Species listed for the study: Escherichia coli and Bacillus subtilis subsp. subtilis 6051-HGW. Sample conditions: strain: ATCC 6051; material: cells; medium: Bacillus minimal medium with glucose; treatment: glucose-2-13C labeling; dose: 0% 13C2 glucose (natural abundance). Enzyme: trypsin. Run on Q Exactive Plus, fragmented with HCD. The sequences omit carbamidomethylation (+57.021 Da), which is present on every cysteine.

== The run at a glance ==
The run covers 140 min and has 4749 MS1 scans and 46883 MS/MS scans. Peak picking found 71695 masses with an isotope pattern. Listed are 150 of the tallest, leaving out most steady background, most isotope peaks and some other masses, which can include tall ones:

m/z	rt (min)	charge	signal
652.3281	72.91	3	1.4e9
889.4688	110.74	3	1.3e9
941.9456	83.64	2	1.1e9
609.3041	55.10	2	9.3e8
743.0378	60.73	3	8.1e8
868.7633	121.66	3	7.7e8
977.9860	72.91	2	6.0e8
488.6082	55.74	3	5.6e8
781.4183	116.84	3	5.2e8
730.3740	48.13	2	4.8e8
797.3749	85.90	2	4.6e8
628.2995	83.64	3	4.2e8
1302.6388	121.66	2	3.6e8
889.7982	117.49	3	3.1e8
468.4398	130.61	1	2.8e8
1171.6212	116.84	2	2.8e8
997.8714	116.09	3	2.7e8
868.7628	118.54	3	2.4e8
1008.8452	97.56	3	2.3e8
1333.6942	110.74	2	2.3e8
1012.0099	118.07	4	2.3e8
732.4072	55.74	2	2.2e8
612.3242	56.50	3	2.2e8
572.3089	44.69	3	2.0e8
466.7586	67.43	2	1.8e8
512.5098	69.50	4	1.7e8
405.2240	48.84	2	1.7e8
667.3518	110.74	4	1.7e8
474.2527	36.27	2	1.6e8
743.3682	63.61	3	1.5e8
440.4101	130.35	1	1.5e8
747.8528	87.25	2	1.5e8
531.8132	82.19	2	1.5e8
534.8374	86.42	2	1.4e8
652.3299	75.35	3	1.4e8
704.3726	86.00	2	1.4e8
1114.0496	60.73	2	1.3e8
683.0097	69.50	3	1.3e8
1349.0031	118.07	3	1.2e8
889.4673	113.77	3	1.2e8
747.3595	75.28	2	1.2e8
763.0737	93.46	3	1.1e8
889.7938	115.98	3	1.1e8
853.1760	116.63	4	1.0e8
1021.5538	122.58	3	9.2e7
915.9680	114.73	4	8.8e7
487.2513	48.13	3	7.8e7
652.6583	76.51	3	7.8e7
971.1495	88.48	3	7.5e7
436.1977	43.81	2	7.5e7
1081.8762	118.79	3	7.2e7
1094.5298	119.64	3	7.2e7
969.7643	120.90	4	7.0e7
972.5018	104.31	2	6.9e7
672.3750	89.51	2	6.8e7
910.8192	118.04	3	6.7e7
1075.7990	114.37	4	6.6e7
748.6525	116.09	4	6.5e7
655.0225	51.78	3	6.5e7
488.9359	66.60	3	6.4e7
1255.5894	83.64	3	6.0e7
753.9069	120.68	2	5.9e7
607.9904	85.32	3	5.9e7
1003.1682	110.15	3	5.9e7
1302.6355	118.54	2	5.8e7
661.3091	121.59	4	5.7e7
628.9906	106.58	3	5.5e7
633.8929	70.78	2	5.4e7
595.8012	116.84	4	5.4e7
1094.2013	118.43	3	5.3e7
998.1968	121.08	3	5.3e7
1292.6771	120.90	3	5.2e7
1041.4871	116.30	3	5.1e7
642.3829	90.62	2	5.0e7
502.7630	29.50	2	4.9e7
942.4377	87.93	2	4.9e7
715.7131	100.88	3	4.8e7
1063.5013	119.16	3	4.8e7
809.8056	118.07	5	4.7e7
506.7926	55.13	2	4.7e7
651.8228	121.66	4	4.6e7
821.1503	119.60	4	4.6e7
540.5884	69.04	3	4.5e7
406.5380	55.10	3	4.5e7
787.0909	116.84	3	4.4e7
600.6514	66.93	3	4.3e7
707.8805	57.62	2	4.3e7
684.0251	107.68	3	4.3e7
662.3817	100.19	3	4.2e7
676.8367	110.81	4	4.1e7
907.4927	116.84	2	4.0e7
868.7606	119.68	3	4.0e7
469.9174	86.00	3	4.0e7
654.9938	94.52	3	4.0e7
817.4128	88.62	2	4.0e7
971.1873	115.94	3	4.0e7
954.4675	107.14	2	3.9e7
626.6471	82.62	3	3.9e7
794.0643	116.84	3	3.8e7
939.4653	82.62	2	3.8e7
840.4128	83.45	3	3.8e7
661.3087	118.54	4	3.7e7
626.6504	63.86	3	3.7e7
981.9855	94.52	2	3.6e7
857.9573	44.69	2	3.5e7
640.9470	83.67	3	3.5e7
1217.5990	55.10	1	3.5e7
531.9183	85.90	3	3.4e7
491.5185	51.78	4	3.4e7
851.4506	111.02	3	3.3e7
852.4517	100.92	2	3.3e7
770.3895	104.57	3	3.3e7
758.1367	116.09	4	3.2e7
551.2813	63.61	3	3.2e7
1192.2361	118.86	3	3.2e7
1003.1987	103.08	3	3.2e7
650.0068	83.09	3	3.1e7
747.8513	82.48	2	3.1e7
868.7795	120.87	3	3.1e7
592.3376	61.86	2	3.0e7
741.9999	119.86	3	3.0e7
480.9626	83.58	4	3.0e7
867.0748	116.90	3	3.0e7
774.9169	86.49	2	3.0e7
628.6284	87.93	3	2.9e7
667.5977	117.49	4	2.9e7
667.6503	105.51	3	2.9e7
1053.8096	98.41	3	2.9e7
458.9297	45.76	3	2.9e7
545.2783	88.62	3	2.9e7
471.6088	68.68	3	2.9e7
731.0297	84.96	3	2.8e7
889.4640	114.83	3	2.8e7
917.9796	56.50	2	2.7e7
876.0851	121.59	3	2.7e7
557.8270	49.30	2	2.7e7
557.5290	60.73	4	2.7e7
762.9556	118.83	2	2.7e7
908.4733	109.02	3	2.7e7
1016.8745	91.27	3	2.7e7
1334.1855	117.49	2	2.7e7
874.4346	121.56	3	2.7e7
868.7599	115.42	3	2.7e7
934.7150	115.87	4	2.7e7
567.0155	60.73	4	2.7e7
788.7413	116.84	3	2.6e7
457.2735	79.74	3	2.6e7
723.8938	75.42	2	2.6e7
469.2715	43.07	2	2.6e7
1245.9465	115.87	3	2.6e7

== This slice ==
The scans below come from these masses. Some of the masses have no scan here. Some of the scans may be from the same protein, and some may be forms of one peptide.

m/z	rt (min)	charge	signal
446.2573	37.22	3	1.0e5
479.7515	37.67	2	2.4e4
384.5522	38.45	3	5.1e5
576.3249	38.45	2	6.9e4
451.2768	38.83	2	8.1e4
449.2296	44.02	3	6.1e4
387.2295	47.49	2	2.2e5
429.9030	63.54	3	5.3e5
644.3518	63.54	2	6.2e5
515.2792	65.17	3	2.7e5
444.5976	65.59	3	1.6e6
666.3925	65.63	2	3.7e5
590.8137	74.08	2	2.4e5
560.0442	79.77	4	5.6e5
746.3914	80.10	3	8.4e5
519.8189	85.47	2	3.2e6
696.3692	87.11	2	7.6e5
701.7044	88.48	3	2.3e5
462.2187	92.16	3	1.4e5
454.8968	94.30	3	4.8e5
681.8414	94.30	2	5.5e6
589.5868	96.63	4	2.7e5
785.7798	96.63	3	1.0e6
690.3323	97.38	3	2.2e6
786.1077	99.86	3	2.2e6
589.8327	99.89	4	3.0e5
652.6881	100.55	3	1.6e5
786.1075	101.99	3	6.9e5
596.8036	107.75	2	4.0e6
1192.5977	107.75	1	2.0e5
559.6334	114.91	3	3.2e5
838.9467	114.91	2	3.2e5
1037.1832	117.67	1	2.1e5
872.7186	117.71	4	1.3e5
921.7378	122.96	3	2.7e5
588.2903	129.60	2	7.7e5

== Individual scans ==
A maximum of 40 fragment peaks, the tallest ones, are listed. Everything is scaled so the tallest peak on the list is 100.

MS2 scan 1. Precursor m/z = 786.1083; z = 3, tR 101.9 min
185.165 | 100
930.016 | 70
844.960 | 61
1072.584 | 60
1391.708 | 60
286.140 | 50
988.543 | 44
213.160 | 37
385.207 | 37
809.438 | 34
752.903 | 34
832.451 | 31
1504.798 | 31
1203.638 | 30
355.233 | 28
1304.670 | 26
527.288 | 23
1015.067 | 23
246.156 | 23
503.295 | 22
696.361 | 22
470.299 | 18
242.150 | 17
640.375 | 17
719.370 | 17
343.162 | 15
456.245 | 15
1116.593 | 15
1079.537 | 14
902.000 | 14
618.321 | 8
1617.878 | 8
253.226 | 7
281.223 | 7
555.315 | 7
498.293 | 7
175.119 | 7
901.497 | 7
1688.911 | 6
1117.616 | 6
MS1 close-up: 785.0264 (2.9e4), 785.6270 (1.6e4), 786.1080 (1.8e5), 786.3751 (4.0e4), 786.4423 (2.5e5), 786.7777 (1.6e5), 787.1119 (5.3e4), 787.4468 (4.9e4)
Sequence: VLN(deam)GLGIAIISTSQGVLTDKEAR - 99%
From: Small ribosomal subunit protein uS8 (rpsH, P12879)
Interpreted peaks: y1 = 175.119; y2 = 246.156; y4 = 503.295; y5 = 618.321; y6 = 719.370; y7 = 832.451; y9 = 988.543; y10 = 1116.593; y11 = 1203.638; y12 = 1304.670; y13 = 1391.708; y13²⁺ = 696.361; y14 = 1504.798; y14²⁺ = 752.903; y15 = 1617.878; y15²⁺ = 809.438; y16 = 1688.911; y16²⁺ = 844.960; y17²⁺ = 901.497; y18²⁺ = 930.016; y20²⁺ = 1015.067; y21²⁺ = 1072.584; b2 = 213.160; b4 = 385.207; b5 = 498.293; b6 = 555.315; a2 = 185.165; a5 = 470.299; int GIA = 242.150; int LN(deam)G = 286.140; int N(deam)GLG = 343.162; int LGIA = 355.233; y17²⁺ 13C = 902.000

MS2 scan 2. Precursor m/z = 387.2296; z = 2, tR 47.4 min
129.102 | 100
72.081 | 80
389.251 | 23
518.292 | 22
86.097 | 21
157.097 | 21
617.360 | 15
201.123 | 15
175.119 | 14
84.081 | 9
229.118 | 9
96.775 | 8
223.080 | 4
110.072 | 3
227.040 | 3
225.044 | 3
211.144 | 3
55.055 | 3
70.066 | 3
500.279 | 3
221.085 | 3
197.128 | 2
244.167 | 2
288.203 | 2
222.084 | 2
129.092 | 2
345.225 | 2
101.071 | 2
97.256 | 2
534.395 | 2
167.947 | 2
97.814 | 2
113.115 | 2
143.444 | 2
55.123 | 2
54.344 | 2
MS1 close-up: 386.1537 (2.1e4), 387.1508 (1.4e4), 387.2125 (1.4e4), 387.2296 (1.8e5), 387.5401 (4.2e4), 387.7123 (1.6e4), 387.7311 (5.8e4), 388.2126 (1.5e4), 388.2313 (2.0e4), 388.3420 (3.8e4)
Sequence: GVVETLR - 99%
From: ATP synthase subunit alpha (atpA, P37808)
Interpreted peaks: y1 = 175.119; y2 = 288.203; y3 = 389.251; y4 = 518.292; y5 = 617.360; b2 = 157.097; y4-H2O = 500.279; a2 = 129.102; int VE-CO = 201.123; int VE = 229.118; imm V = 72.081; imm L/I = 86.097

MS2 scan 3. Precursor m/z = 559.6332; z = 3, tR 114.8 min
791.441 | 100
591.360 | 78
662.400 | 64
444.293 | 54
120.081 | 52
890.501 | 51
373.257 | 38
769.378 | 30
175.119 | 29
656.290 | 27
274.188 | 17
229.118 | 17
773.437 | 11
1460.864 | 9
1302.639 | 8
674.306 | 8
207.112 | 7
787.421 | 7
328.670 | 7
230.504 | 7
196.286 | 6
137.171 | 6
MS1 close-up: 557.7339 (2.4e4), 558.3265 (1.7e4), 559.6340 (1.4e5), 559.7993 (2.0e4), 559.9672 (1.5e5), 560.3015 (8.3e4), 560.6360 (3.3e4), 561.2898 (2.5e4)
Sequence: GATTDDLLVEAFAVVR - 99%
From: Protein translocase subunit SecA (secA, P28366)
Interpreted peaks: y1 = 175.119; y2 = 274.188; y3 = 373.257; y4 = 444.293; y5 = 591.360; y6 = 662.400; y7 = 791.441; b7 = 674.306; y7-H2O = 773.437; b7-H2O = 656.290; b8-H2O = 769.378; int DL = 229.118; imm F = 120.081

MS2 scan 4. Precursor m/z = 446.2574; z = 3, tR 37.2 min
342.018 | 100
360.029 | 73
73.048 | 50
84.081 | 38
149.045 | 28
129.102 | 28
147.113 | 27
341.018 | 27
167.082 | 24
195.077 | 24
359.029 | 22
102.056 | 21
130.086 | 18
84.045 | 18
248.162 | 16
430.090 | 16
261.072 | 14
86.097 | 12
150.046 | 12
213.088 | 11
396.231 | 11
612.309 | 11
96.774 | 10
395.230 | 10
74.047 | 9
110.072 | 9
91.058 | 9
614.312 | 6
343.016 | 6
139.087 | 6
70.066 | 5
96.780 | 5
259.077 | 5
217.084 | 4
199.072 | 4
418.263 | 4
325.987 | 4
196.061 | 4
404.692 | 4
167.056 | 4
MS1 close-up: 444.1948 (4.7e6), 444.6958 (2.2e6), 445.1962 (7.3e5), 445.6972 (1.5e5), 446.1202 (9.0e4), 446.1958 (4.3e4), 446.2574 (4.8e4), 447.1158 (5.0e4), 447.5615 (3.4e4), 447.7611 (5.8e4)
Sequence: KSVHEPLQTGIK - 55%
From: ATP synthase subunit alpha (atpA, P37808), if the peptide is right
Interpreted peaks: y1 = 147.113; y4 = 418.263; b7²⁺ = 396.231; y1-H2O = 129.102; y1-NH3 = 130.086; imm P = 70.066; imm E-H2O = 84.045; imm K-NH3 = 84.081; imm L/I = 86.097; imm E = 102.056; imm H = 110.072

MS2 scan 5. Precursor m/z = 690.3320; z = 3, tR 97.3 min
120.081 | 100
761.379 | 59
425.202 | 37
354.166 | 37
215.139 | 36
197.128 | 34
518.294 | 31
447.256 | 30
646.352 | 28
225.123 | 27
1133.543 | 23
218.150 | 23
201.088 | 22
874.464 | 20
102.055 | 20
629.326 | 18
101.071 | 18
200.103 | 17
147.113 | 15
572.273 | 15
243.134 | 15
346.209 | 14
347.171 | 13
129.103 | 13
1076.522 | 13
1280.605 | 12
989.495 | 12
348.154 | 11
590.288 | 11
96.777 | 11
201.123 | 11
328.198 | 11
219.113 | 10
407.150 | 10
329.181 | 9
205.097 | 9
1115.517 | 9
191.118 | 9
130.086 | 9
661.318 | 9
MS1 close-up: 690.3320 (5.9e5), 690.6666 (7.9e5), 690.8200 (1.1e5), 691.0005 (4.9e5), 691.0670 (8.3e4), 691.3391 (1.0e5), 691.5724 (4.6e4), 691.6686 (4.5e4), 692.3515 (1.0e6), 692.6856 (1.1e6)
Sequence: ELEAFAQFGSDLDQATQAK - 99%
From: ATP synthase subunit alpha (atpA, P37808)
Interpreted peaks: y1 = 147.113; y2 = 218.150; y3 = 346.209; y4 = 447.256; y5 = 518.294; y6 = 646.352; y7 = 761.379; y8 = 874.464; y9 = 989.495; y10 = 1076.522; y11 = 1133.543; y12 = 1280.605; b2 = 243.134; b5 = 590.288; b6 = 661.318; y1-H2O = 129.103; y1-NH3 = 130.086; y2-NH3 = 201.123; y3-H2O = 328.198; y3-NH3 = 329.181; y6-NH3 = 629.326; b2-H2O = 225.123; b3-H2O = 354.166; b4-H2O = 425.202; b5-H2O = 572.273; a1 = 102.055; a2 = 215.139; int AF-CO = 191.118; int AQ = 200.103; int EA = 201.088; int FG = 205.097; int AF = 219.113; int FAQ = 347.171; int EAF = 348.154; imm Q = 101.071; imm F = 120.081

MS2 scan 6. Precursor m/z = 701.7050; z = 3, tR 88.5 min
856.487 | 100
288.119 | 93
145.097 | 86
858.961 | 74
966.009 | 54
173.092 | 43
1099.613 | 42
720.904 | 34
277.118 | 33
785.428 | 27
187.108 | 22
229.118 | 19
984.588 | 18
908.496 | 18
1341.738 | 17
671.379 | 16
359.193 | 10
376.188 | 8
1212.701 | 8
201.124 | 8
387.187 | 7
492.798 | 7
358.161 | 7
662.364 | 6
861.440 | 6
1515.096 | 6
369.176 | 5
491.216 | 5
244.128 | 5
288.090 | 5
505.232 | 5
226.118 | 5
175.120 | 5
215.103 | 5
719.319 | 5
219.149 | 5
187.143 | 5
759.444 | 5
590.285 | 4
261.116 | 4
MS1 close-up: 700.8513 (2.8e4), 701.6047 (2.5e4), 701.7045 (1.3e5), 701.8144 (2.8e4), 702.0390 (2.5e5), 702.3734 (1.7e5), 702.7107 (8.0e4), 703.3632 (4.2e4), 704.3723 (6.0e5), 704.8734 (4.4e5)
Sequence: TADVFEVEIDKPSALEIAR - 99%
From: Holliday junction branch migration complex subunit RuvB (ruvB, O32055)
Interpreted peaks: y1 = 175.120; y7 = 759.444; y8 = 856.487; y9 = 984.588; y9²⁺ = 492.798; y10 = 1099.613; y11 = 1212.701; y12 = 1341.738; y12²⁺ = 671.379; y13²⁺ = 720.904; y14²⁺ = 785.428; y15²⁺ = 858.961; y16²⁺ = 908.496; y17²⁺ = 966.009; b2 = 173.092; b3 = 288.119; b4 = 387.187; y12-H2O²⁺ = 662.364; b4-H2O = 369.176; a2 = 145.097; a4 = 359.193; int DV-CO = 187.108; int EV-CO = 201.124; int DV = 215.103; int EV = 229.118; int DK = 244.128; int FE = 277.118; int EVE = 358.161; int VFE = 376.188; int DVFE = 491.216; int FEVE = 505.232

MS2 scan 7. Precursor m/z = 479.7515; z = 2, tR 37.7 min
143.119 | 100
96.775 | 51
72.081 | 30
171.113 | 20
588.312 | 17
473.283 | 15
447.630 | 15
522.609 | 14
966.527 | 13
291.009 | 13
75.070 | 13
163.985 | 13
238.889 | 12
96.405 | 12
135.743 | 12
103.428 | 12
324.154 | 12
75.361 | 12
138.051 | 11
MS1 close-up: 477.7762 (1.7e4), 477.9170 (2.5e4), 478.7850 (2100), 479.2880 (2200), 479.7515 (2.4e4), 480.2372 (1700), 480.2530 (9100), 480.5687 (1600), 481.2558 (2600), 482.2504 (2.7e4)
Sequence: AVAEDVAQR - 90%
From: Protein translocase subunit SecA (secA, P28366)
Interpreted peaks: y4 = 473.283; y5 = 588.312; b2 = 171.113; a2 = 143.119; imm V = 72.081

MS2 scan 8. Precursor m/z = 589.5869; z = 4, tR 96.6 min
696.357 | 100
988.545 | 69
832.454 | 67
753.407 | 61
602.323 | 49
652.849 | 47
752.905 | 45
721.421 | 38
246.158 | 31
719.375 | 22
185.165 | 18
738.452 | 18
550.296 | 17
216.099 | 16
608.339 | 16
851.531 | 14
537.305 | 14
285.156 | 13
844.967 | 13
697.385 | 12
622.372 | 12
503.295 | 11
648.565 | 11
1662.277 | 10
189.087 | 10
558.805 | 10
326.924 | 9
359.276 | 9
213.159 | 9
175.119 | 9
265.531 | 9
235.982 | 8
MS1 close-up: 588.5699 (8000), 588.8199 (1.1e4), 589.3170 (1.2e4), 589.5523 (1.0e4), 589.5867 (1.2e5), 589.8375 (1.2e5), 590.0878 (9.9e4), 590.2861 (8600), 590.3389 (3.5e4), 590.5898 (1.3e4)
Compared with scan 1, the neutral mass is about 0.98 Da lighter. The peaks in common include scan 1's y2, y4, y6, y7, y9, y13²⁺, y14²⁺ and y16²⁺.
Sequence: VLNGLGIAIISTSQGVLTDKEAR - 99%
From: Small ribosomal subunit protein uS8 (rpsH, P12879)
Interpreted peaks: y1 = 175.119; y2 = 246.158; y4 = 503.295; y6 = 719.375; y7 = 832.454; y9 = 988.545; y10²⁺ = 558.805; y11²⁺ = 602.323; y12²⁺ = 652.849; y13²⁺ = 696.357; y14²⁺ = 752.905; y16²⁺ = 844.967; b2 = 213.159; b8 = 738.452; b9 = 851.531; y10-NH3²⁺ = 550.296; b6-NH3 = 537.305; b8-NH3 = 721.421; a2 = 185.165; int ST = 189.087; int SQ = 216.099; int LNG = 285.156; y14²⁺ 13C = 753.407

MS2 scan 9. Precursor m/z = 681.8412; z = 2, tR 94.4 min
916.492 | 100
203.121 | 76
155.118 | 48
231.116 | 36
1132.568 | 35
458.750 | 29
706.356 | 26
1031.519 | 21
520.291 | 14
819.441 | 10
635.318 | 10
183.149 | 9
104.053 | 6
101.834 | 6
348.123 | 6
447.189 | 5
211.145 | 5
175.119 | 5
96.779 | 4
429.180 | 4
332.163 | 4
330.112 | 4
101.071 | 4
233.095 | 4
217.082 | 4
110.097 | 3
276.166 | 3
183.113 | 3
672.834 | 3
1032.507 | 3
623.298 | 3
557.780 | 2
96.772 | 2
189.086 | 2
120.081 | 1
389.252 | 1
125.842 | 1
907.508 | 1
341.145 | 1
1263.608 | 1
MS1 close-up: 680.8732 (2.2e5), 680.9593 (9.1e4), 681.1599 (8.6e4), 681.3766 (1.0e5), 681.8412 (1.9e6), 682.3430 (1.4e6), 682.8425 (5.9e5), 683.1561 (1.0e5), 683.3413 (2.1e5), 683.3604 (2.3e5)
Sequence: VMTDPIADMLTR - 99%
From: Small ribosomal subunit protein uS8 (rpsH, P12879)
Interpreted peaks: y1 = 175.119; y2 = 276.166; y3 = 389.252; y4 = 520.291; y5 = 635.318; y6 = 706.356; y7 = 819.441; y8 = 916.492; y8²⁺ = 458.750; y9 = 1031.519; y10 = 1132.568; y11 = 1263.608; b2 = 231.116; b3 = 332.163; b4 = 447.189; y10-H2O²⁺ = 557.780; y11-H2O²⁺ = 623.298; b4-H2O = 429.180; a2 = 203.121; precursor-H2O²⁺ = 672.834; int PI-CO = 183.149; int TD-CO = 189.086; int PI = 211.145; int TD = 217.082; int MT = 233.095; int MTD-H2O = 330.112; int MTD = 348.123; imm M = 104.053

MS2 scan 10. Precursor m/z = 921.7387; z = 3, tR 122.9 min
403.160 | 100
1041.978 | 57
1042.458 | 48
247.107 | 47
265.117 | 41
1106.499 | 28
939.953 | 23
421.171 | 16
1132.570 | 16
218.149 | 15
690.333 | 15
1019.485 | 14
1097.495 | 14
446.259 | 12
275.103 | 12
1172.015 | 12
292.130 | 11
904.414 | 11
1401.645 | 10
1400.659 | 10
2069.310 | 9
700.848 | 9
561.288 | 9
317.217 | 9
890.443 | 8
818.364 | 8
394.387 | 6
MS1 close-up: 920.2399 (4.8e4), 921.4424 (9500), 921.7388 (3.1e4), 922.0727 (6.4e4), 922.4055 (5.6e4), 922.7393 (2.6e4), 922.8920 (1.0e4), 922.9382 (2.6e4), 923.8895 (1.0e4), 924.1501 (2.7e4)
Sequence: EYQMEGFAMFEHMIESIEDEVAK - 99%
From: Protein translocase subunit SecA (secA, P28366)
Interpreted peaks: y2 = 218.149; y3 = 317.217; y4 = 446.259; y5 = 561.288; y6 = 690.333; y8 = 890.443; y9 = 1019.485; y10 = 1132.570; y12 = 1400.659; y15²⁺ = 904.414; y18²⁺ = 1041.978; y19²⁺ = 1106.499; y20²⁺ = 1172.015; b3 = 421.171; y19-H2O²⁺ = 1097.495; b2-H2O = 275.103; b3-H2O = 403.160; a2 = 265.117; int YQ = 292.130

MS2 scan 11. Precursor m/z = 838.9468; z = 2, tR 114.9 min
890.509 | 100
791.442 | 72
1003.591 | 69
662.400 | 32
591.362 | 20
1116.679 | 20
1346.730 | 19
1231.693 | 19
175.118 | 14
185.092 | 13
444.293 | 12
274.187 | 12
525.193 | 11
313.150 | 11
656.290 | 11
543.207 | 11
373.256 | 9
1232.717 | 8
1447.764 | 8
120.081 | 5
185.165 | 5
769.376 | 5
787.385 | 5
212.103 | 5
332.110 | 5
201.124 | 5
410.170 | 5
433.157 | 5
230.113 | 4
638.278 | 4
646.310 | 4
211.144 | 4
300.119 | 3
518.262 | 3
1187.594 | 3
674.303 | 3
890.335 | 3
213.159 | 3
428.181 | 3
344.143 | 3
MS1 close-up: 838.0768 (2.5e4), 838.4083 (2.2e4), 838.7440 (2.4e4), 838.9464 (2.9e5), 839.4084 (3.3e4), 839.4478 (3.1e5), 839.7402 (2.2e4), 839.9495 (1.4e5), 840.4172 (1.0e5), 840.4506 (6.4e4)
The same neutral mass as scan 3, at another charge and at about the same time. Shared peaks include scan 3's b7, y1, y2, y3, y4, y5, y6 and y7.
Sequence: GATTDDLLVEAFAVVR - 99%
From: Protein translocase subunit SecA (secA, P28366)
Interpreted peaks: y1 = 175.118; y2 = 274.187; y3 = 373.256; y4 = 444.293; y5 = 591.362; y6 = 662.400; y7 = 791.442; y8 = 890.509; y9 = 1003.591; y10 = 1116.679; y11 = 1231.693; y12 = 1346.730; y13 = 1447.764; b3 = 230.113; b7 = 674.303; b8 = 787.385; b3-H2O = 212.103; b4-H2O = 313.150; b5-H2O = 428.181; b6-H2O = 543.207; b7-H2O = 656.290; b8-H2O = 769.376; int LV-CO = 185.165; int LV = 213.159; int TDD = 332.110; int DDL = 344.143; int TTDD = 433.157; imm F = 120.081

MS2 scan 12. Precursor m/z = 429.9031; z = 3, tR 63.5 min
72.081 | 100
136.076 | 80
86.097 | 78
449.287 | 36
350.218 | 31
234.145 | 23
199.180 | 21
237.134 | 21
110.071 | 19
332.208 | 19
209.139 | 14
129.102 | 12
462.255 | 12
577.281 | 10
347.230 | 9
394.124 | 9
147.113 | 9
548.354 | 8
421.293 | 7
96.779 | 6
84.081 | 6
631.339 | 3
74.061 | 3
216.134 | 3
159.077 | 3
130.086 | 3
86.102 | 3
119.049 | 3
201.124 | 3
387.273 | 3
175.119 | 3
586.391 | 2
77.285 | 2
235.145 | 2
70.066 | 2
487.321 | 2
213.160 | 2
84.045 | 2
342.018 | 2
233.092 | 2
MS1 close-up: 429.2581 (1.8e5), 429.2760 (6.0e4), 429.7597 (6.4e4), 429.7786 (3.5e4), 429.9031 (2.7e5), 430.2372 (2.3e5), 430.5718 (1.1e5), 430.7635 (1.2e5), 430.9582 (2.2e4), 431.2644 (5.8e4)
Sequence: HVLVVYDDLSK - 99%
From: ATP synthase subunit alpha (atpA, P37808)
Interpreted peaks: y1 = 147.113; y1²⁺ = 74.061; y2 = 234.145; y3 = 347.230; y4 = 462.255; y5 = 577.281; b2 = 237.134; b3 = 350.218; b4 = 449.287; b5 = 548.354; y1-H2O = 129.102; y1-NH3 = 130.086; y2-H2O = 216.134; b3-H2O = 332.208; a2 = 209.139; a4 = 421.293; int LS = 201.124; int VL = 213.160; int YDD = 394.124; imm V = 72.081; imm K-NH3 = 84.081; imm L/I = 86.097; imm H = 110.071; imm Y = 136.076

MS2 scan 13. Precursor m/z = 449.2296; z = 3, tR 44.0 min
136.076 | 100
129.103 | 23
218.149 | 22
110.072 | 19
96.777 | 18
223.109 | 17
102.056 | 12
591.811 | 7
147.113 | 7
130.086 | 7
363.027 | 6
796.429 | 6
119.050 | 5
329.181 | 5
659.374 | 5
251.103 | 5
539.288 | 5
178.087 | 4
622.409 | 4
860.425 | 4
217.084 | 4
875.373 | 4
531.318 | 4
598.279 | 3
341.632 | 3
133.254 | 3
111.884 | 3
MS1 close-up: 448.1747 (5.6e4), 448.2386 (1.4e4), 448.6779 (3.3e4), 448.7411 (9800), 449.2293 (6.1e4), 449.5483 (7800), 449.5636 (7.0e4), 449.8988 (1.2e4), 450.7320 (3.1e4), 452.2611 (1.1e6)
Sequence: YSEGLHQAIEAK - 99%
From: Protein translocase subunit SecA (secA, P28366)
Interpreted peaks: y1 = 147.113; y2 = 218.149; y5 = 531.318; y6 = 659.374; y7 = 796.429; y11²⁺ = 591.811; b2 = 251.103; y1-H2O = 129.103; y1-NH3 = 130.086; y3-H2O = 329.181; y10-H2O²⁺ = 539.288; a2 = 223.109; int SE = 217.084; imm E = 102.056; imm H = 110.072; imm Y = 136.076

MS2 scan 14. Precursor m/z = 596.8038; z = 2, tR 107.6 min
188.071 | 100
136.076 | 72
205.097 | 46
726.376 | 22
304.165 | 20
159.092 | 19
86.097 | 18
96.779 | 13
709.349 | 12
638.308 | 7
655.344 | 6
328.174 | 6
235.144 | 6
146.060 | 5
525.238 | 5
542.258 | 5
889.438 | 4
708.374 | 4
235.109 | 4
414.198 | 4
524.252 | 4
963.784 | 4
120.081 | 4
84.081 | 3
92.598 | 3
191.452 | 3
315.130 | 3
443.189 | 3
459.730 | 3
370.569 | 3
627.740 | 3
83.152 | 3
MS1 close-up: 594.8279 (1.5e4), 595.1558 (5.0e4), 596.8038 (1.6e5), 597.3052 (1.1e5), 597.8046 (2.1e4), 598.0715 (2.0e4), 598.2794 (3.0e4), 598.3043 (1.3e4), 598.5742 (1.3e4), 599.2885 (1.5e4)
Sequence: QAGGEVLAYVW - 99%
From: Small ribosomal subunit protein uS8 (rpsH, P12879)
Interpreted peaks: y1 = 205.097; y2 = 304.165; b5 = 443.189; b6 = 542.258; b7 = 655.344; b8 = 726.376; b9 = 889.438; b6-H2O = 524.252; b7-NH3 = 638.308; b8-H2O = 708.374; b8-NH3 = 709.349; int AY = 235.109; int AGGE = 315.130; imm L/I = 86.097; imm Y = 136.076; imm W = 159.092

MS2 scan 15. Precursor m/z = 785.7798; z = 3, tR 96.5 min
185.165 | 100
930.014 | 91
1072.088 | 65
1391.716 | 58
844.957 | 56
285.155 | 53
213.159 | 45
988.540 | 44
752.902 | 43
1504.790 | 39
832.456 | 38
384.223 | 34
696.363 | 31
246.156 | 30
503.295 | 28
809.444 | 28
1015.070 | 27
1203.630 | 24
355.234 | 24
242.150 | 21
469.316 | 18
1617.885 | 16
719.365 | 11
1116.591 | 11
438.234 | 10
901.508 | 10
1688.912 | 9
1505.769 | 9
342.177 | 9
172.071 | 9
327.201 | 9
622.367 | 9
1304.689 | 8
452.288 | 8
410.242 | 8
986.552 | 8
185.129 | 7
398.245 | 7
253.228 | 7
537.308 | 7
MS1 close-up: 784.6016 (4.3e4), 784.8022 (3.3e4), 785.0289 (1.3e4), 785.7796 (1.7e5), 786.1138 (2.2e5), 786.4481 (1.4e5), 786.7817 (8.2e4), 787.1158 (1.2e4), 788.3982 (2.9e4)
The same neutral mass as scan 8, in a different charge state and at about the same time. Recurring here: that scan's y2, y4, y6, y7, y9, y13²⁺, y14²⁺ and y16²⁺.
Sequence: VLNGLGIAIISTSQGVLTDKEAR - 99%
From: Small ribosomal subunit protein uS8 (rpsH, P12879)
Interpreted peaks: y2 = 246.156; y4 = 503.295; y6 = 719.365; y7 = 832.456; y9 = 988.540; y10 = 1116.591; y11 = 1203.630; y12 = 1304.689; y13 = 1391.716; y13²⁺ = 696.363; y14 = 1504.790; y14²⁺ = 752.902; y15 = 1617.885; y15²⁺ = 809.444; y16 = 1688.912; y16²⁺ = 844.957; y17²⁺ = 901.508; y18²⁺ = 930.014; y19²⁺ = 986.552; y20²⁺ = 1015.070; y21²⁺ = 1072.088; b2 = 213.159; b3 = 327.201; b4 = 384.223; b6-NH3 = 537.308; a2 = 185.165; int NG = 172.071; int IA = 185.129; int GIA = 242.150; int LNG = 285.155; int NGLG = 342.177; int LGIA = 355.234

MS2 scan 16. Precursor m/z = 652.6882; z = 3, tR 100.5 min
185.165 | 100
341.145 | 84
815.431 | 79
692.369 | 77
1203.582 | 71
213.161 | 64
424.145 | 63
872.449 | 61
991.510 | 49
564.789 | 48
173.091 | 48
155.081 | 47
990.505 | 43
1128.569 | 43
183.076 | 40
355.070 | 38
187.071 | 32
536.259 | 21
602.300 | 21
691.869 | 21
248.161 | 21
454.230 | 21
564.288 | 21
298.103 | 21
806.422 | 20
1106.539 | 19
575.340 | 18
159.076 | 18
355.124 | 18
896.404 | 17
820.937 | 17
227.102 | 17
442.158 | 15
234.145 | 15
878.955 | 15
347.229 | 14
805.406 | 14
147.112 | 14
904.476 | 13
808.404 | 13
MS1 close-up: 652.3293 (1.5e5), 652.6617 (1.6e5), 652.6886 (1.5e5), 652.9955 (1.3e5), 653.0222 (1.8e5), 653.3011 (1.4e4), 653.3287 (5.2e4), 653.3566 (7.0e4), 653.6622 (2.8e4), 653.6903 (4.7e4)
Sequence: not identified

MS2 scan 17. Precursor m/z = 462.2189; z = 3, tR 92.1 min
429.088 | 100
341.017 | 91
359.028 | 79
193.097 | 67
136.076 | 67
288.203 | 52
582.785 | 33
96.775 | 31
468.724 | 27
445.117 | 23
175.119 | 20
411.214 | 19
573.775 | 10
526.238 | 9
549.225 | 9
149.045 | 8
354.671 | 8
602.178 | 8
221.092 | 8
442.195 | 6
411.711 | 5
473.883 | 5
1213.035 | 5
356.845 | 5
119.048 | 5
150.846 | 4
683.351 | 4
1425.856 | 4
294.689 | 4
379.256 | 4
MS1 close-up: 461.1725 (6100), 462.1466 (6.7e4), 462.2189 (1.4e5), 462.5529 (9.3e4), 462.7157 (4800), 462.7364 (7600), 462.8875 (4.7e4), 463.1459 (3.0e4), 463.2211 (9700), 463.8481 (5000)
Sequence: GYLDDIPVADIR with a calcium ion in place of two protons (+37.947 Da) (unlocalised) - 90%
From: ATP synthase subunit alpha (atpA, P37808)
Interpreted peaks: y1 = 175.119; y2 = 288.203; y6²⁺ = 354.671; y7²⁺ = 411.214; y8²⁺ = 468.724; y9²⁺ = 526.238; y10²⁺ = 582.785; b2 = 221.092; y10-H2O²⁺ = 573.775; a2 = 193.097; imm Y = 136.076

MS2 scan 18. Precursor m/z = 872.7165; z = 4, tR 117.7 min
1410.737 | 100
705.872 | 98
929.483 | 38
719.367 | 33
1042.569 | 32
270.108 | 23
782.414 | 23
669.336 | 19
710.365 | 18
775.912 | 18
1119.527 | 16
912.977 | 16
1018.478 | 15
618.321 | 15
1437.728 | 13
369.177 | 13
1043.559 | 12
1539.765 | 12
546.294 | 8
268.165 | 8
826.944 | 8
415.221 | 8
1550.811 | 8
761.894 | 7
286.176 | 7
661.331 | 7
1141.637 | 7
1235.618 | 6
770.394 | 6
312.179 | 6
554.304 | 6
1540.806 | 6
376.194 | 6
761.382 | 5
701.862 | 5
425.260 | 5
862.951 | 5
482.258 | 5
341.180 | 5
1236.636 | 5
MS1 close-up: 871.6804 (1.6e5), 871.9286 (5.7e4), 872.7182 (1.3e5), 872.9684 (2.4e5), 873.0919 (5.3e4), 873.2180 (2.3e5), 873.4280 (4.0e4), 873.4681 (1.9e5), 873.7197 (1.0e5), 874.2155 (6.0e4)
Sequence: TTSGPAIERPGDLAAILTALEPGDVLFIDEIHR - 90%
From: Holliday junction branch migration complex subunit RuvB (ruvB, O32055)
Interpreted peaks: y2 = 312.179; y3 = 425.260; y4 = 554.304; y5 = 669.336; y6 = 782.414; y7 = 929.483; y8 = 1042.569; y9 = 1141.637; y12 = 1410.737; y12²⁺ = 705.872; y13 = 1539.765; y13²⁺ = 770.394; y14²⁺ = 826.944; y16²⁺ = 912.977; b15 = 1437.728; b15²⁺ = 719.367; b16 = 1550.811; b16²⁺ = 775.912; y13-H2O²⁺ = 761.382; b15-H2O²⁺ = 710.365; int LTA-H2O = 268.165; int PGD = 270.108; int LTA = 286.176; int PGDV = 369.177; int TALE = 415.221; int PGDVL = 482.258

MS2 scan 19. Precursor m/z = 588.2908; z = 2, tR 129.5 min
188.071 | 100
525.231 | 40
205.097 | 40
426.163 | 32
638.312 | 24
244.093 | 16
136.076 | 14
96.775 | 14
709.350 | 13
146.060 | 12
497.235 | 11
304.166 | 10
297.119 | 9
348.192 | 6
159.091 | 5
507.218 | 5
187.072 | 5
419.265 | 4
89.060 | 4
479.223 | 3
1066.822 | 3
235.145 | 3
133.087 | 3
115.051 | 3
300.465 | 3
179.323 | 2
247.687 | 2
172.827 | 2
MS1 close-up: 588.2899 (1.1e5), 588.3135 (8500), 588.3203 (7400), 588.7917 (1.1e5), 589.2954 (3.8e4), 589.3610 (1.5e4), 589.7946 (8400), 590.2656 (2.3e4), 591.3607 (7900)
Relative to scan 14, the neutral mass is about 17.03 Da lighter. Recurring here: scan 14's y1 and y2. Moved by the same mass: scan 14's b5 to 426.163, b6 to 525.231, b7 to 638.312, b8 to 709.350.
Sequence: (pyro)-QAGGEVLAYVW - 99%
From: Small ribosomal subunit protein uS8 (rpsH, P12879)
Interpreted peaks: y1 = 205.097; y2 = 304.166; b4 = 297.119; b5 = 426.163; b6 = 525.231; b7 = 638.312; b8 = 709.350; b6-H2O = 507.218; a6 = 497.235; int GG = 115.051; int GE = 187.072; int GGE = 244.093; int LAY = 348.192; imm Y = 136.076; imm W = 159.091

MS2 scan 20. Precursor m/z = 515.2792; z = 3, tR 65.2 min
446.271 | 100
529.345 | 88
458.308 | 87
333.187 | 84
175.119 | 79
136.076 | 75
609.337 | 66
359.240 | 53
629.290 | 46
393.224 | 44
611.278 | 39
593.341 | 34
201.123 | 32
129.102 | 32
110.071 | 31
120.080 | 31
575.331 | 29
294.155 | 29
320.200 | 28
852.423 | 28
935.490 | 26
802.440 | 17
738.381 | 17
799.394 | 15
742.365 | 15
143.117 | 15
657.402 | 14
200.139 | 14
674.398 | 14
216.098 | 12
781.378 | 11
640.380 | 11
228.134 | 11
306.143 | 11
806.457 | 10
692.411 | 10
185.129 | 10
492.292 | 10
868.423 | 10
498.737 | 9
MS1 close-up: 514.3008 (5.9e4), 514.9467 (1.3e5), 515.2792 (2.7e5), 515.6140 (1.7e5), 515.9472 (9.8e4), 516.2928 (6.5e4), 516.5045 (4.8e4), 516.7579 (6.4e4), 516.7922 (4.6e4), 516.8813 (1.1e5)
Sequence: GVHVVTVNEYLASR - 99%
From: Protein translocase subunit SecA (secA, P28366)
Interpreted peaks: y1 = 175.119; y3 = 333.187; y4 = 446.271; y5 = 609.337; y6 = 738.381; y7 = 852.423; b3 = 294.155; b4 = 393.224; b5 = 492.292; b6 = 593.341; b7 = 692.411; b8 = 806.457; b9 = 935.490; b6-H2O = 575.331; b7-H2O = 674.398; a2 = 129.102; int LA = 185.129; int VT = 201.123; imm H = 110.071; imm Y = 136.076
Likely interfering peptide: ELRDDLGSQAVALR (3+, m/z 514.95): y3 = 359.240; y4 = 458.308; y5 = 529.345; b5 = 629.290; y6 = 657.402; b7 = 799.394

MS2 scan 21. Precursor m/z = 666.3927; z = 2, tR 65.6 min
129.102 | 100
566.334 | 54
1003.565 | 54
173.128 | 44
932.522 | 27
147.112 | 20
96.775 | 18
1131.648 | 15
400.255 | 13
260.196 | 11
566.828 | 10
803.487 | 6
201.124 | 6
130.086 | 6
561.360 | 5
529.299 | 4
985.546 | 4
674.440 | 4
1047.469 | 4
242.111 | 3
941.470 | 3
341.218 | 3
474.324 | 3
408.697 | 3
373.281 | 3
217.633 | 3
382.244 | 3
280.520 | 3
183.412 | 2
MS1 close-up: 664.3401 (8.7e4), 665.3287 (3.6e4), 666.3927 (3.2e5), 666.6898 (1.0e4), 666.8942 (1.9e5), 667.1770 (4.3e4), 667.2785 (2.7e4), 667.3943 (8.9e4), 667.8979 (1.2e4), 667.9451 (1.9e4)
Sequence: SIKAEEISTLIK - 99%
From: ATP synthase subunit alpha (atpA, P37808)
Interpreted peaks: y1 = 147.112; y2 = 260.196; y3 = 373.281; y4 = 474.324; y5 = 561.360; y6 = 674.440; y7 = 803.487; y8 = 932.522; y9 = 1003.565; y10 = 1131.648; y10²⁺ = 566.334; b2 = 201.124; b4 = 400.255; b5 = 529.299; y1-H2O = 129.102; y1-NH3 = 130.086; y9-H2O = 985.546; b4-H2O = 382.244; a2 = 173.128

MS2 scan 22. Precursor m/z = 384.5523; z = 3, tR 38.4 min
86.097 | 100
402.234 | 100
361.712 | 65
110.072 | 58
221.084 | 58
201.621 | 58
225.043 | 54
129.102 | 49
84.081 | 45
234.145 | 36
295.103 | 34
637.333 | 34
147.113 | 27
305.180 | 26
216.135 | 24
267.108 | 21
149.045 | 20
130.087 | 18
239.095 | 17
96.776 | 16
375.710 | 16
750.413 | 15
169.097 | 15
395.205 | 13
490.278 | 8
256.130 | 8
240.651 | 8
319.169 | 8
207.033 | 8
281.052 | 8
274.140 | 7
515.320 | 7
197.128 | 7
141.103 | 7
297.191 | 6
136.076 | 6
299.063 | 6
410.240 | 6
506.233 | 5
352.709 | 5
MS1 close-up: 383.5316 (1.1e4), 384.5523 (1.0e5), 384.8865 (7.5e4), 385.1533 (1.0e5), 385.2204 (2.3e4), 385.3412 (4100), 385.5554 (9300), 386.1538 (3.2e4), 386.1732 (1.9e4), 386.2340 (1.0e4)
Sequence: HEKLEIPASK - 99%
From: Small ribosomal subunit protein uS8 (rpsH, P12879)
Interpreted peaks: y1 = 147.113; y2 = 234.145; y3 = 305.180; y4 = 402.234; y4²⁺ = 201.621; y5 = 515.320; b2 = 267.108; b3 = 395.205; b5 = 637.333; b5²⁺ = 319.169; b6 = 750.413; b6²⁺ = 375.710; y1-H2O = 129.102; y1-NH3 = 130.087; y2-H2O = 216.135; b4-H2O = 490.278; int PA-CO = 141.103; int PA = 169.097; int PAS = 256.130; imm K-NH3 = 84.081; imm L/I = 86.097; imm H = 110.072

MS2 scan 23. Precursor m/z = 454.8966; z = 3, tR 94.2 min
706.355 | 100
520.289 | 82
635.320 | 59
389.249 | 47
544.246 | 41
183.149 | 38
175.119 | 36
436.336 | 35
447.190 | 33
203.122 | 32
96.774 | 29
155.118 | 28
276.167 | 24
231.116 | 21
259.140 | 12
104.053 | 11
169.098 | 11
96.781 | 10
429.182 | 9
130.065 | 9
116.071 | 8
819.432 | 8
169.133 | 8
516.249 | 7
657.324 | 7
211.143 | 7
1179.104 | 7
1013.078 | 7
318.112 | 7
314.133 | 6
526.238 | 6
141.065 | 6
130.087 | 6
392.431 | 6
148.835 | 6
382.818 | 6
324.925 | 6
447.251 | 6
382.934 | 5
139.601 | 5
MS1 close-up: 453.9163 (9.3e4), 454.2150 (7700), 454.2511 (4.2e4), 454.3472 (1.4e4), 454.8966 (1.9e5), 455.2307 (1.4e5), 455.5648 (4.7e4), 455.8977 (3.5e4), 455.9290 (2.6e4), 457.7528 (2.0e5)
The same neutral mass as scan 9, at another charge and at about the same time. Shared peaks include that scan's b4, y1, y2, y3, y4, y5, y6 and y7.
Sequence: VMTDPIADMLTR - 99%
From: Small ribosomal subunit protein uS8 (rpsH, P12879)
Interpreted peaks: y1 = 175.119; y2 = 276.167; y3 = 389.249; y4 = 520.289; y5 = 635.320; y6 = 706.355; y7 = 819.432; b2 = 231.116; b4 = 447.190; b5 = 544.246; b6 = 657.324; y2-NH3 = 259.140; b4-H2O = 429.182; b5-H2O = 526.238; a2 = 203.122; a5 = 516.249; int PI-CO = 183.149; int PI = 211.143; int TDP = 314.133; int ADM = 318.112; imm M = 104.053

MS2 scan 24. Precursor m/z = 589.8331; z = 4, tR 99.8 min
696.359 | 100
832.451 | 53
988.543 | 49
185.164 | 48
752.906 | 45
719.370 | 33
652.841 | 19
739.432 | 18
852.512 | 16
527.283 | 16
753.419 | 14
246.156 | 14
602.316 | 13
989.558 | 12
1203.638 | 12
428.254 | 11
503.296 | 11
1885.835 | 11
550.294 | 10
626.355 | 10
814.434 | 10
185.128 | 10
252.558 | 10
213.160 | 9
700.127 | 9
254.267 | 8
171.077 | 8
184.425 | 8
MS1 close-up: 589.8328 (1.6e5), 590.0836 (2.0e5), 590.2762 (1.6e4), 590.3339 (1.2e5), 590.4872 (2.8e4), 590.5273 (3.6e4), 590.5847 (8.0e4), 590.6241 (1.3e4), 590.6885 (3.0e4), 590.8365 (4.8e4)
The same neutral mass as scan 1, at another charge, but 2 min earlier. Shared peaks include scan 1's y2, y4, y6, y7, y9, y11, y13²⁺ and y14²⁺.
Sequence: VLN(deam)GLGIAIISTSQGVLTDKEAR - 90%
From: Small ribosomal subunit protein uS8 (rpsH, P12879)
Interpreted peaks: y2 = 246.156; y4 = 503.296; y6 = 719.370; y7 = 832.451; y9 = 988.543; y11 = 1203.638; y11²⁺ = 602.316; y12²⁺ = 652.841; y13²⁺ = 696.359; y14²⁺ = 752.906; b2 = 213.160; b8 = 739.432; b9 = 852.512; y7-H2O = 814.434; y10-NH3²⁺ = 550.294; a2 = 185.164; int IA = 185.128

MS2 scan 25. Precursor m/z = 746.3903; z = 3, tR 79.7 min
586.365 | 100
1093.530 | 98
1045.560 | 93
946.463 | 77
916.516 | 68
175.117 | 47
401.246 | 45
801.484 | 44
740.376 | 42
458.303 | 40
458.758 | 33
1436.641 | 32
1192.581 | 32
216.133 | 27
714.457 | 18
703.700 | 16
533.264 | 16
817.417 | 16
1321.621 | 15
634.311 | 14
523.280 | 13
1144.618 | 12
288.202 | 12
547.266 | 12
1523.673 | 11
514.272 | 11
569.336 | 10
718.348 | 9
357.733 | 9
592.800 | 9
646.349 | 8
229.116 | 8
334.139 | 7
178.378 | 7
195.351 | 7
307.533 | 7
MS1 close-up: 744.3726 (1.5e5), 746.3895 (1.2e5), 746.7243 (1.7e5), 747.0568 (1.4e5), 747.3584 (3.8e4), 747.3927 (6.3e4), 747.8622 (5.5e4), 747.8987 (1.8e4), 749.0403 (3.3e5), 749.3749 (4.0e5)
Sequence: EGFIRDVEFVEDSKQGIIR - 99%
From: Small ribosomal subunit protein uS8 (rpsH, P12879)
Interpreted peaks: y1 = 175.117; y2 = 288.202; y4 = 458.303; y5 = 586.365; y6 = 714.457; y6²⁺ = 357.733; y7 = 801.484; y7²⁺ = 401.246; y8 = 916.516; y8²⁺ = 458.758; y9 = 1045.560; y9²⁺ = 523.280; y10 = 1144.618; y11²⁺ = 646.349; b3 = 334.139; b6 = 718.348; b7 = 817.417; b8 = 946.463; b9 = 1093.530; b9²⁺ = 547.266; b10 = 1192.581; b11 = 1321.621; b12 = 1436.641; b13 = 1523.673; y5-NH3 = 569.336; y9-H2O²⁺ = 514.272; precursor-H2O³⁺ = 740.376; int SK = 216.133; int VE = 229.116

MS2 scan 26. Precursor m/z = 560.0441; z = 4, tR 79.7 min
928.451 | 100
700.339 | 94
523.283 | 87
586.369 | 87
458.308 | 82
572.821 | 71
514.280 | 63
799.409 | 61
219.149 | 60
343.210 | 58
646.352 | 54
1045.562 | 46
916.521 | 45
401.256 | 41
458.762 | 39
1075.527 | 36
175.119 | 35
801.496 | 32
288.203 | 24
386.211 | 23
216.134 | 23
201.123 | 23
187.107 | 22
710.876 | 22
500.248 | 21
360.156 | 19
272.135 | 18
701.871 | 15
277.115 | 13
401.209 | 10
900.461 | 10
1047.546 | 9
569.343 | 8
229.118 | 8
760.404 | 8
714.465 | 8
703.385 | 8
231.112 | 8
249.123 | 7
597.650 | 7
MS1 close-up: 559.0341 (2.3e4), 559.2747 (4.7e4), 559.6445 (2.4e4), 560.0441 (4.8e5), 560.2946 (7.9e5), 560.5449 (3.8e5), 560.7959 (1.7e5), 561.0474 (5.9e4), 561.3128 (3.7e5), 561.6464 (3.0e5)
Same neutral mass as scan 25, at another charge and at about the same time. Shared peaks include that scan's y6, y7, y7²⁺, y8, y8²⁺, y9, y9²⁺ and y11²⁺.
Sequence: EGFIRDVEFVEDSKQGIIR - 99%
From: Small ribosomal subunit protein uS8 (rpsH, P12879)
Interpreted peaks: y1 = 175.119; y2 = 288.203; y4 = 458.308; y5 = 586.369; y6 = 714.465; y7 = 801.496; y7²⁺ = 401.256; y8 = 916.521; y8²⁺ = 458.762; y9 = 1045.562; y9²⁺ = 523.283; y10²⁺ = 572.821; y11²⁺ = 646.352; y12²⁺ = 710.876; y13²⁺ = 760.404; y15³⁺ = 597.650; y18³⁺ = 703.385; y5-NH3 = 569.343; y9-H2O²⁺ = 514.280; y12-H2O²⁺ = 701.871; b6-H2O = 700.339; b7-H2O = 799.409; b8-H2O = 928.451; b9-H2O = 1075.527; int VE-CO = 201.123; int SK = 216.134; int VE = 229.118; int RD = 272.135; int RDVE = 500.248

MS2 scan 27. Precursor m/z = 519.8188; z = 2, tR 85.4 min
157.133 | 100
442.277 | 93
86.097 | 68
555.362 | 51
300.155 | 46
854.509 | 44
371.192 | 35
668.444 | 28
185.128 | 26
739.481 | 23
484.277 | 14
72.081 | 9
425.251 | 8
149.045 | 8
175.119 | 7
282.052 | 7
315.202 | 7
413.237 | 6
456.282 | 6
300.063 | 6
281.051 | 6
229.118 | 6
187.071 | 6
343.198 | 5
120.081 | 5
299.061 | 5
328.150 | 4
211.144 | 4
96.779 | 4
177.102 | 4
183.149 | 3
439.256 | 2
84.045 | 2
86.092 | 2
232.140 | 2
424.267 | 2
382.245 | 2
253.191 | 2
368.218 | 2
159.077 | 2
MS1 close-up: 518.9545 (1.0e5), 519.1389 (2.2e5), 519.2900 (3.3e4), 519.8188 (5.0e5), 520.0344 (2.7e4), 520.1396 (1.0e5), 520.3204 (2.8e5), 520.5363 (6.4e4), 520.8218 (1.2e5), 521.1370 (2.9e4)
Sequence: AIDALIPIGR - 99%
From: ATP synthase subunit alpha (atpA, P37808)
Interpreted peaks: y1 = 175.119; y2 = 232.140; y4 = 442.277; y5 = 555.362; y6 = 668.444; y7 = 739.481; y8 = 854.509; b2 = 185.128; b3 = 300.155; b4 = 371.192; b5 = 484.277; y4-H2O = 424.267; y4-NH3 = 425.251; a2 = 157.133; a4 = 343.198; a5 = 456.282; int DA-CO = 159.077; int IP-CO = 183.149; int DA = 187.071; int IP = 211.144; int ID = 229.118; int IDAL = 413.237; imm L/I = 86.097

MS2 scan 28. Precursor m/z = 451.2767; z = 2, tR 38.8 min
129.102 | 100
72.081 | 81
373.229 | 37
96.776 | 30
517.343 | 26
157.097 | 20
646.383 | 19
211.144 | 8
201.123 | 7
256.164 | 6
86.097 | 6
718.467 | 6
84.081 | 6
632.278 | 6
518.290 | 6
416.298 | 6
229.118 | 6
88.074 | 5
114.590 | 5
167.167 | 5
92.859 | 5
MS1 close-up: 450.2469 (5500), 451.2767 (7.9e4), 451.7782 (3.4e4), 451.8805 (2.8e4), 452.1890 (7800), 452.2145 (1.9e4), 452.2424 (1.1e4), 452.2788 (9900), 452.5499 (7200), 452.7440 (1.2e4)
Relative to scan 2, the neutral mass is about 128.09 Da heavier. The peaks in common include that scan's b2. Moved by the same mass: scan 2's y2 to 416.298 (y3 here), y3 to 517.343 (y4 here), y4 to 646.383 (y5 here).
Sequence: GVVETLRK - 98%
From: ATP synthase subunit alpha (atpA, P37808)
Interpreted peaks: y3 = 416.298; y4 = 517.343; y5 = 646.383; y6²⁺ = 373.229; b2 = 157.097; b3 = 256.164; a2 = 129.102; int VE-CO = 201.123; int VE = 229.118; imm V = 72.081; imm K-NH3 = 84.081; imm L/I = 86.097

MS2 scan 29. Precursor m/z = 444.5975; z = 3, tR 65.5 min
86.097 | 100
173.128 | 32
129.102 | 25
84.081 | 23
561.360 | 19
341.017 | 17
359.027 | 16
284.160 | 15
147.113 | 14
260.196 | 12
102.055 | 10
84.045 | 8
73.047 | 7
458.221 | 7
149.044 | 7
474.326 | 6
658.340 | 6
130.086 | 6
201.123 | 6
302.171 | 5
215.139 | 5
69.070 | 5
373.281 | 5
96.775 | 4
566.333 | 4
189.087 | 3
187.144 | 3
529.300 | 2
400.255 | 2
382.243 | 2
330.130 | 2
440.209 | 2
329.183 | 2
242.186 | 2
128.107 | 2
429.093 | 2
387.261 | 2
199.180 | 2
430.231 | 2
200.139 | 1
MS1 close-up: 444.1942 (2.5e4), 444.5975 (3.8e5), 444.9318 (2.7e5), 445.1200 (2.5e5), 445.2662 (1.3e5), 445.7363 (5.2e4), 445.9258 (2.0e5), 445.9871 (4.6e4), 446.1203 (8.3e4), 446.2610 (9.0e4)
Same neutral mass as scan 21, in a different charge state and at about the same time. Recurring here: scan 21's b4, b5, y1, y2, y3, y4, y5 and y10²⁺.
Sequence: SIKAEEISTLIK - 99%
From: ATP synthase subunit alpha (atpA, P37808)
Interpreted peaks: y1 = 147.113; y2 = 260.196; y3 = 373.281; y3²⁺ = 187.144; y4 = 474.326; y5 = 561.360; y10²⁺ = 566.333; b2 = 201.123; b4 = 400.255; b5 = 529.300; b6 = 658.340; y1-H2O = 129.102; y1-NH3 = 130.086; y2-H2O = 242.186; b4-H2O = 382.243; a2 = 173.128; int ST = 189.087; int KA = 200.139; int TL = 215.139; int IST-H2O = 284.160; int IST = 302.171; int KAE = 329.183; int AEE = 330.130; int KAEE = 458.221; imm E-H2O = 84.045; imm K-NH3 = 84.081; imm L/I = 86.097; imm E = 102.055

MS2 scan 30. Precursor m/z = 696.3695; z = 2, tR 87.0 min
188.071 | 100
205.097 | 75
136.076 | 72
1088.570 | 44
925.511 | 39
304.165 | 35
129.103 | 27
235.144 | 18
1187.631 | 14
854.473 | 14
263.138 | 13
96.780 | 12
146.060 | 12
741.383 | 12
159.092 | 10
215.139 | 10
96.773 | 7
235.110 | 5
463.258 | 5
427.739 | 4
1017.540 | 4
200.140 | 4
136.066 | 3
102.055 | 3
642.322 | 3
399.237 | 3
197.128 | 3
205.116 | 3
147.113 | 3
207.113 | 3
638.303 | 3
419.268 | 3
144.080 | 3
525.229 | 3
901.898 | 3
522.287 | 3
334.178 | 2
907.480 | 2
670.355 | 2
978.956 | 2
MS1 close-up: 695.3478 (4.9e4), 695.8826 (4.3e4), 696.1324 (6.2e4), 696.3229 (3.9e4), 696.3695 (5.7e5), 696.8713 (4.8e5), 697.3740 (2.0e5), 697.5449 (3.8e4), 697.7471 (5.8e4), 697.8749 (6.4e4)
Relative to scan 14, the neutral mass is about 199.13 Da heavier. Shared peaks include scan 14's y1 and y2. Moved by the same mass: scan 14's b5 to 642.322 (b7 here), b6 to 741.383 (b8 here), b7 to 854.473 (b9 here), b8 to 925.511 (b10 here), b9 to 1088.570 (b11 here).
Sequence: AKQAGGEVLAYVW - 99%
From: Small ribosomal subunit protein uS8 (rpsH, P12879)
Interpreted peaks: y1 = 205.097; y2 = 304.165; b2 = 200.140; b4 = 399.237; b7 = 642.322; b8 = 741.383; b9 = 854.473; b9²⁺ = 427.739; b10 = 925.511; b10²⁺ = 463.258; b11 = 1088.570; b12 = 1187.631; int AY-CO = 207.113; int AY = 235.110; int YV-CO = 235.144; int YV = 263.138; int AYV = 334.178; imm E = 102.055; imm Y = 136.076; imm W = 159.092

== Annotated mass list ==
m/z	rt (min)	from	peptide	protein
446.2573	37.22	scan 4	KSVHEPLQTGIK (uncertain)	atpA, if the peptide is right
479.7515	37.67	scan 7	AVAEDVAQR	secA
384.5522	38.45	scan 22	HEKLEIPASK	rpsH
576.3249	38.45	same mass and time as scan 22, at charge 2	HEKLEIPASK	rpsH
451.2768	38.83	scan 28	GVVETLRK	atpA
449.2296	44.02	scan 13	YSEGLHQAIEAK	secA
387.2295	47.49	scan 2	GVVETLR	atpA
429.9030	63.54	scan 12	HVLVVYDDLSK	atpA
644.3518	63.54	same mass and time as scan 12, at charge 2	HVLVVYDDLSK	atpA
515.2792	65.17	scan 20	GVHVVTVNEYLASR	secA
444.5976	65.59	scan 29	SIKAEEISTLIK	atpA
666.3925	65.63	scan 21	SIKAEEISTLIK	atpA
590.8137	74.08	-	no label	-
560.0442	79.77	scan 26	EGFIRDVEFVEDSKQGIIR	rpsH
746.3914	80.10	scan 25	EGFIRDVEFVEDSKQGIIR	rpsH
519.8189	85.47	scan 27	AIDALIPIGR	atpA
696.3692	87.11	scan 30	AKQAGGEVLAYVW	rpsH
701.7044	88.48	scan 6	TADVFEVEIDKPSALEIAR	ruvB
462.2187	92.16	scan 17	GYLDDIPVADIR with a calcium ion in place of two protons (+37.947 Da); the site is not settled	atpA
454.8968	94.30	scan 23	VMTDPIADMLTR	rpsH
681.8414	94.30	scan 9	VMTDPIADMLTR	rpsH
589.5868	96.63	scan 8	VLNGLGIAIISTSQGVLTDKEAR	rpsH
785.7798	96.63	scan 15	VLNGLGIAIISTSQGVLTDKEAR	rpsH
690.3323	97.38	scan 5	ELEAFAQFGSDLDQATQAK	atpA
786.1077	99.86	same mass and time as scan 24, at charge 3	VLN(deam)GLGIAIISTSQGVLTDKEAR	rpsH
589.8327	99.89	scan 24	VLN(deam)GLGIAIISTSQGVLTDKEAR	rpsH
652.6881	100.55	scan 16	no label	-
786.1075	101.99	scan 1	VLN(deam)GLGIAIISTSQGVLTDKEAR	rpsH
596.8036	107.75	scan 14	QAGGEVLAYVW	rpsH
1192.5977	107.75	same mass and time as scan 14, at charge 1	QAGGEVLAYVW	rpsH
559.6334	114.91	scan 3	GATTDDLLVEAFAVVR	secA
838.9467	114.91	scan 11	GATTDDLLVEAFAVVR	secA
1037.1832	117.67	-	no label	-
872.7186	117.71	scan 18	TTSGPAIERPGDLAAILTALEPGDVLFIDEIHR	ruvB
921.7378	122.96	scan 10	EYQMEGFAMFEHMIESIEDEVAK	secA
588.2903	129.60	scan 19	(pyro)-QAGGEVLAYVW	rpsH

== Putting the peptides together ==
- Scans 1, 8, 9, 14, 15, 19, 22, 23, 24, 25, 26 and 30: 6 peptides of Small ribosomal subunit protein uS8 (rpsH, P12879). These scans cover residues 2-13, 22-31, 43-61 and 97-132 of its 132 residues.
- Scans 2, 5, 12, 17, 21, 27, 28 and 29: 7 peptides of ATP synthase subunit alpha (atpA, P37808). These scans cover residues 2-13, 152-161, 207-214, 255-265, 391-409 and 443-454 of its 502 residues. Scan 4 may belong here too.
- Scans 3, 7, 10, 11, 13 and 20: 5 peptides of Protein translocase subunit SecA (secA, P28366). These scans cover residues 55-70, 123-136, 329-340, 417-425 and 751-773 of its 841 residues.
- Scans 6 and 18: 2 peptides of Holliday junction branch migration complex subunit RuvB (ruvB, O32055). These scans cover residues 83-115 and 194-212 of its 334 residues.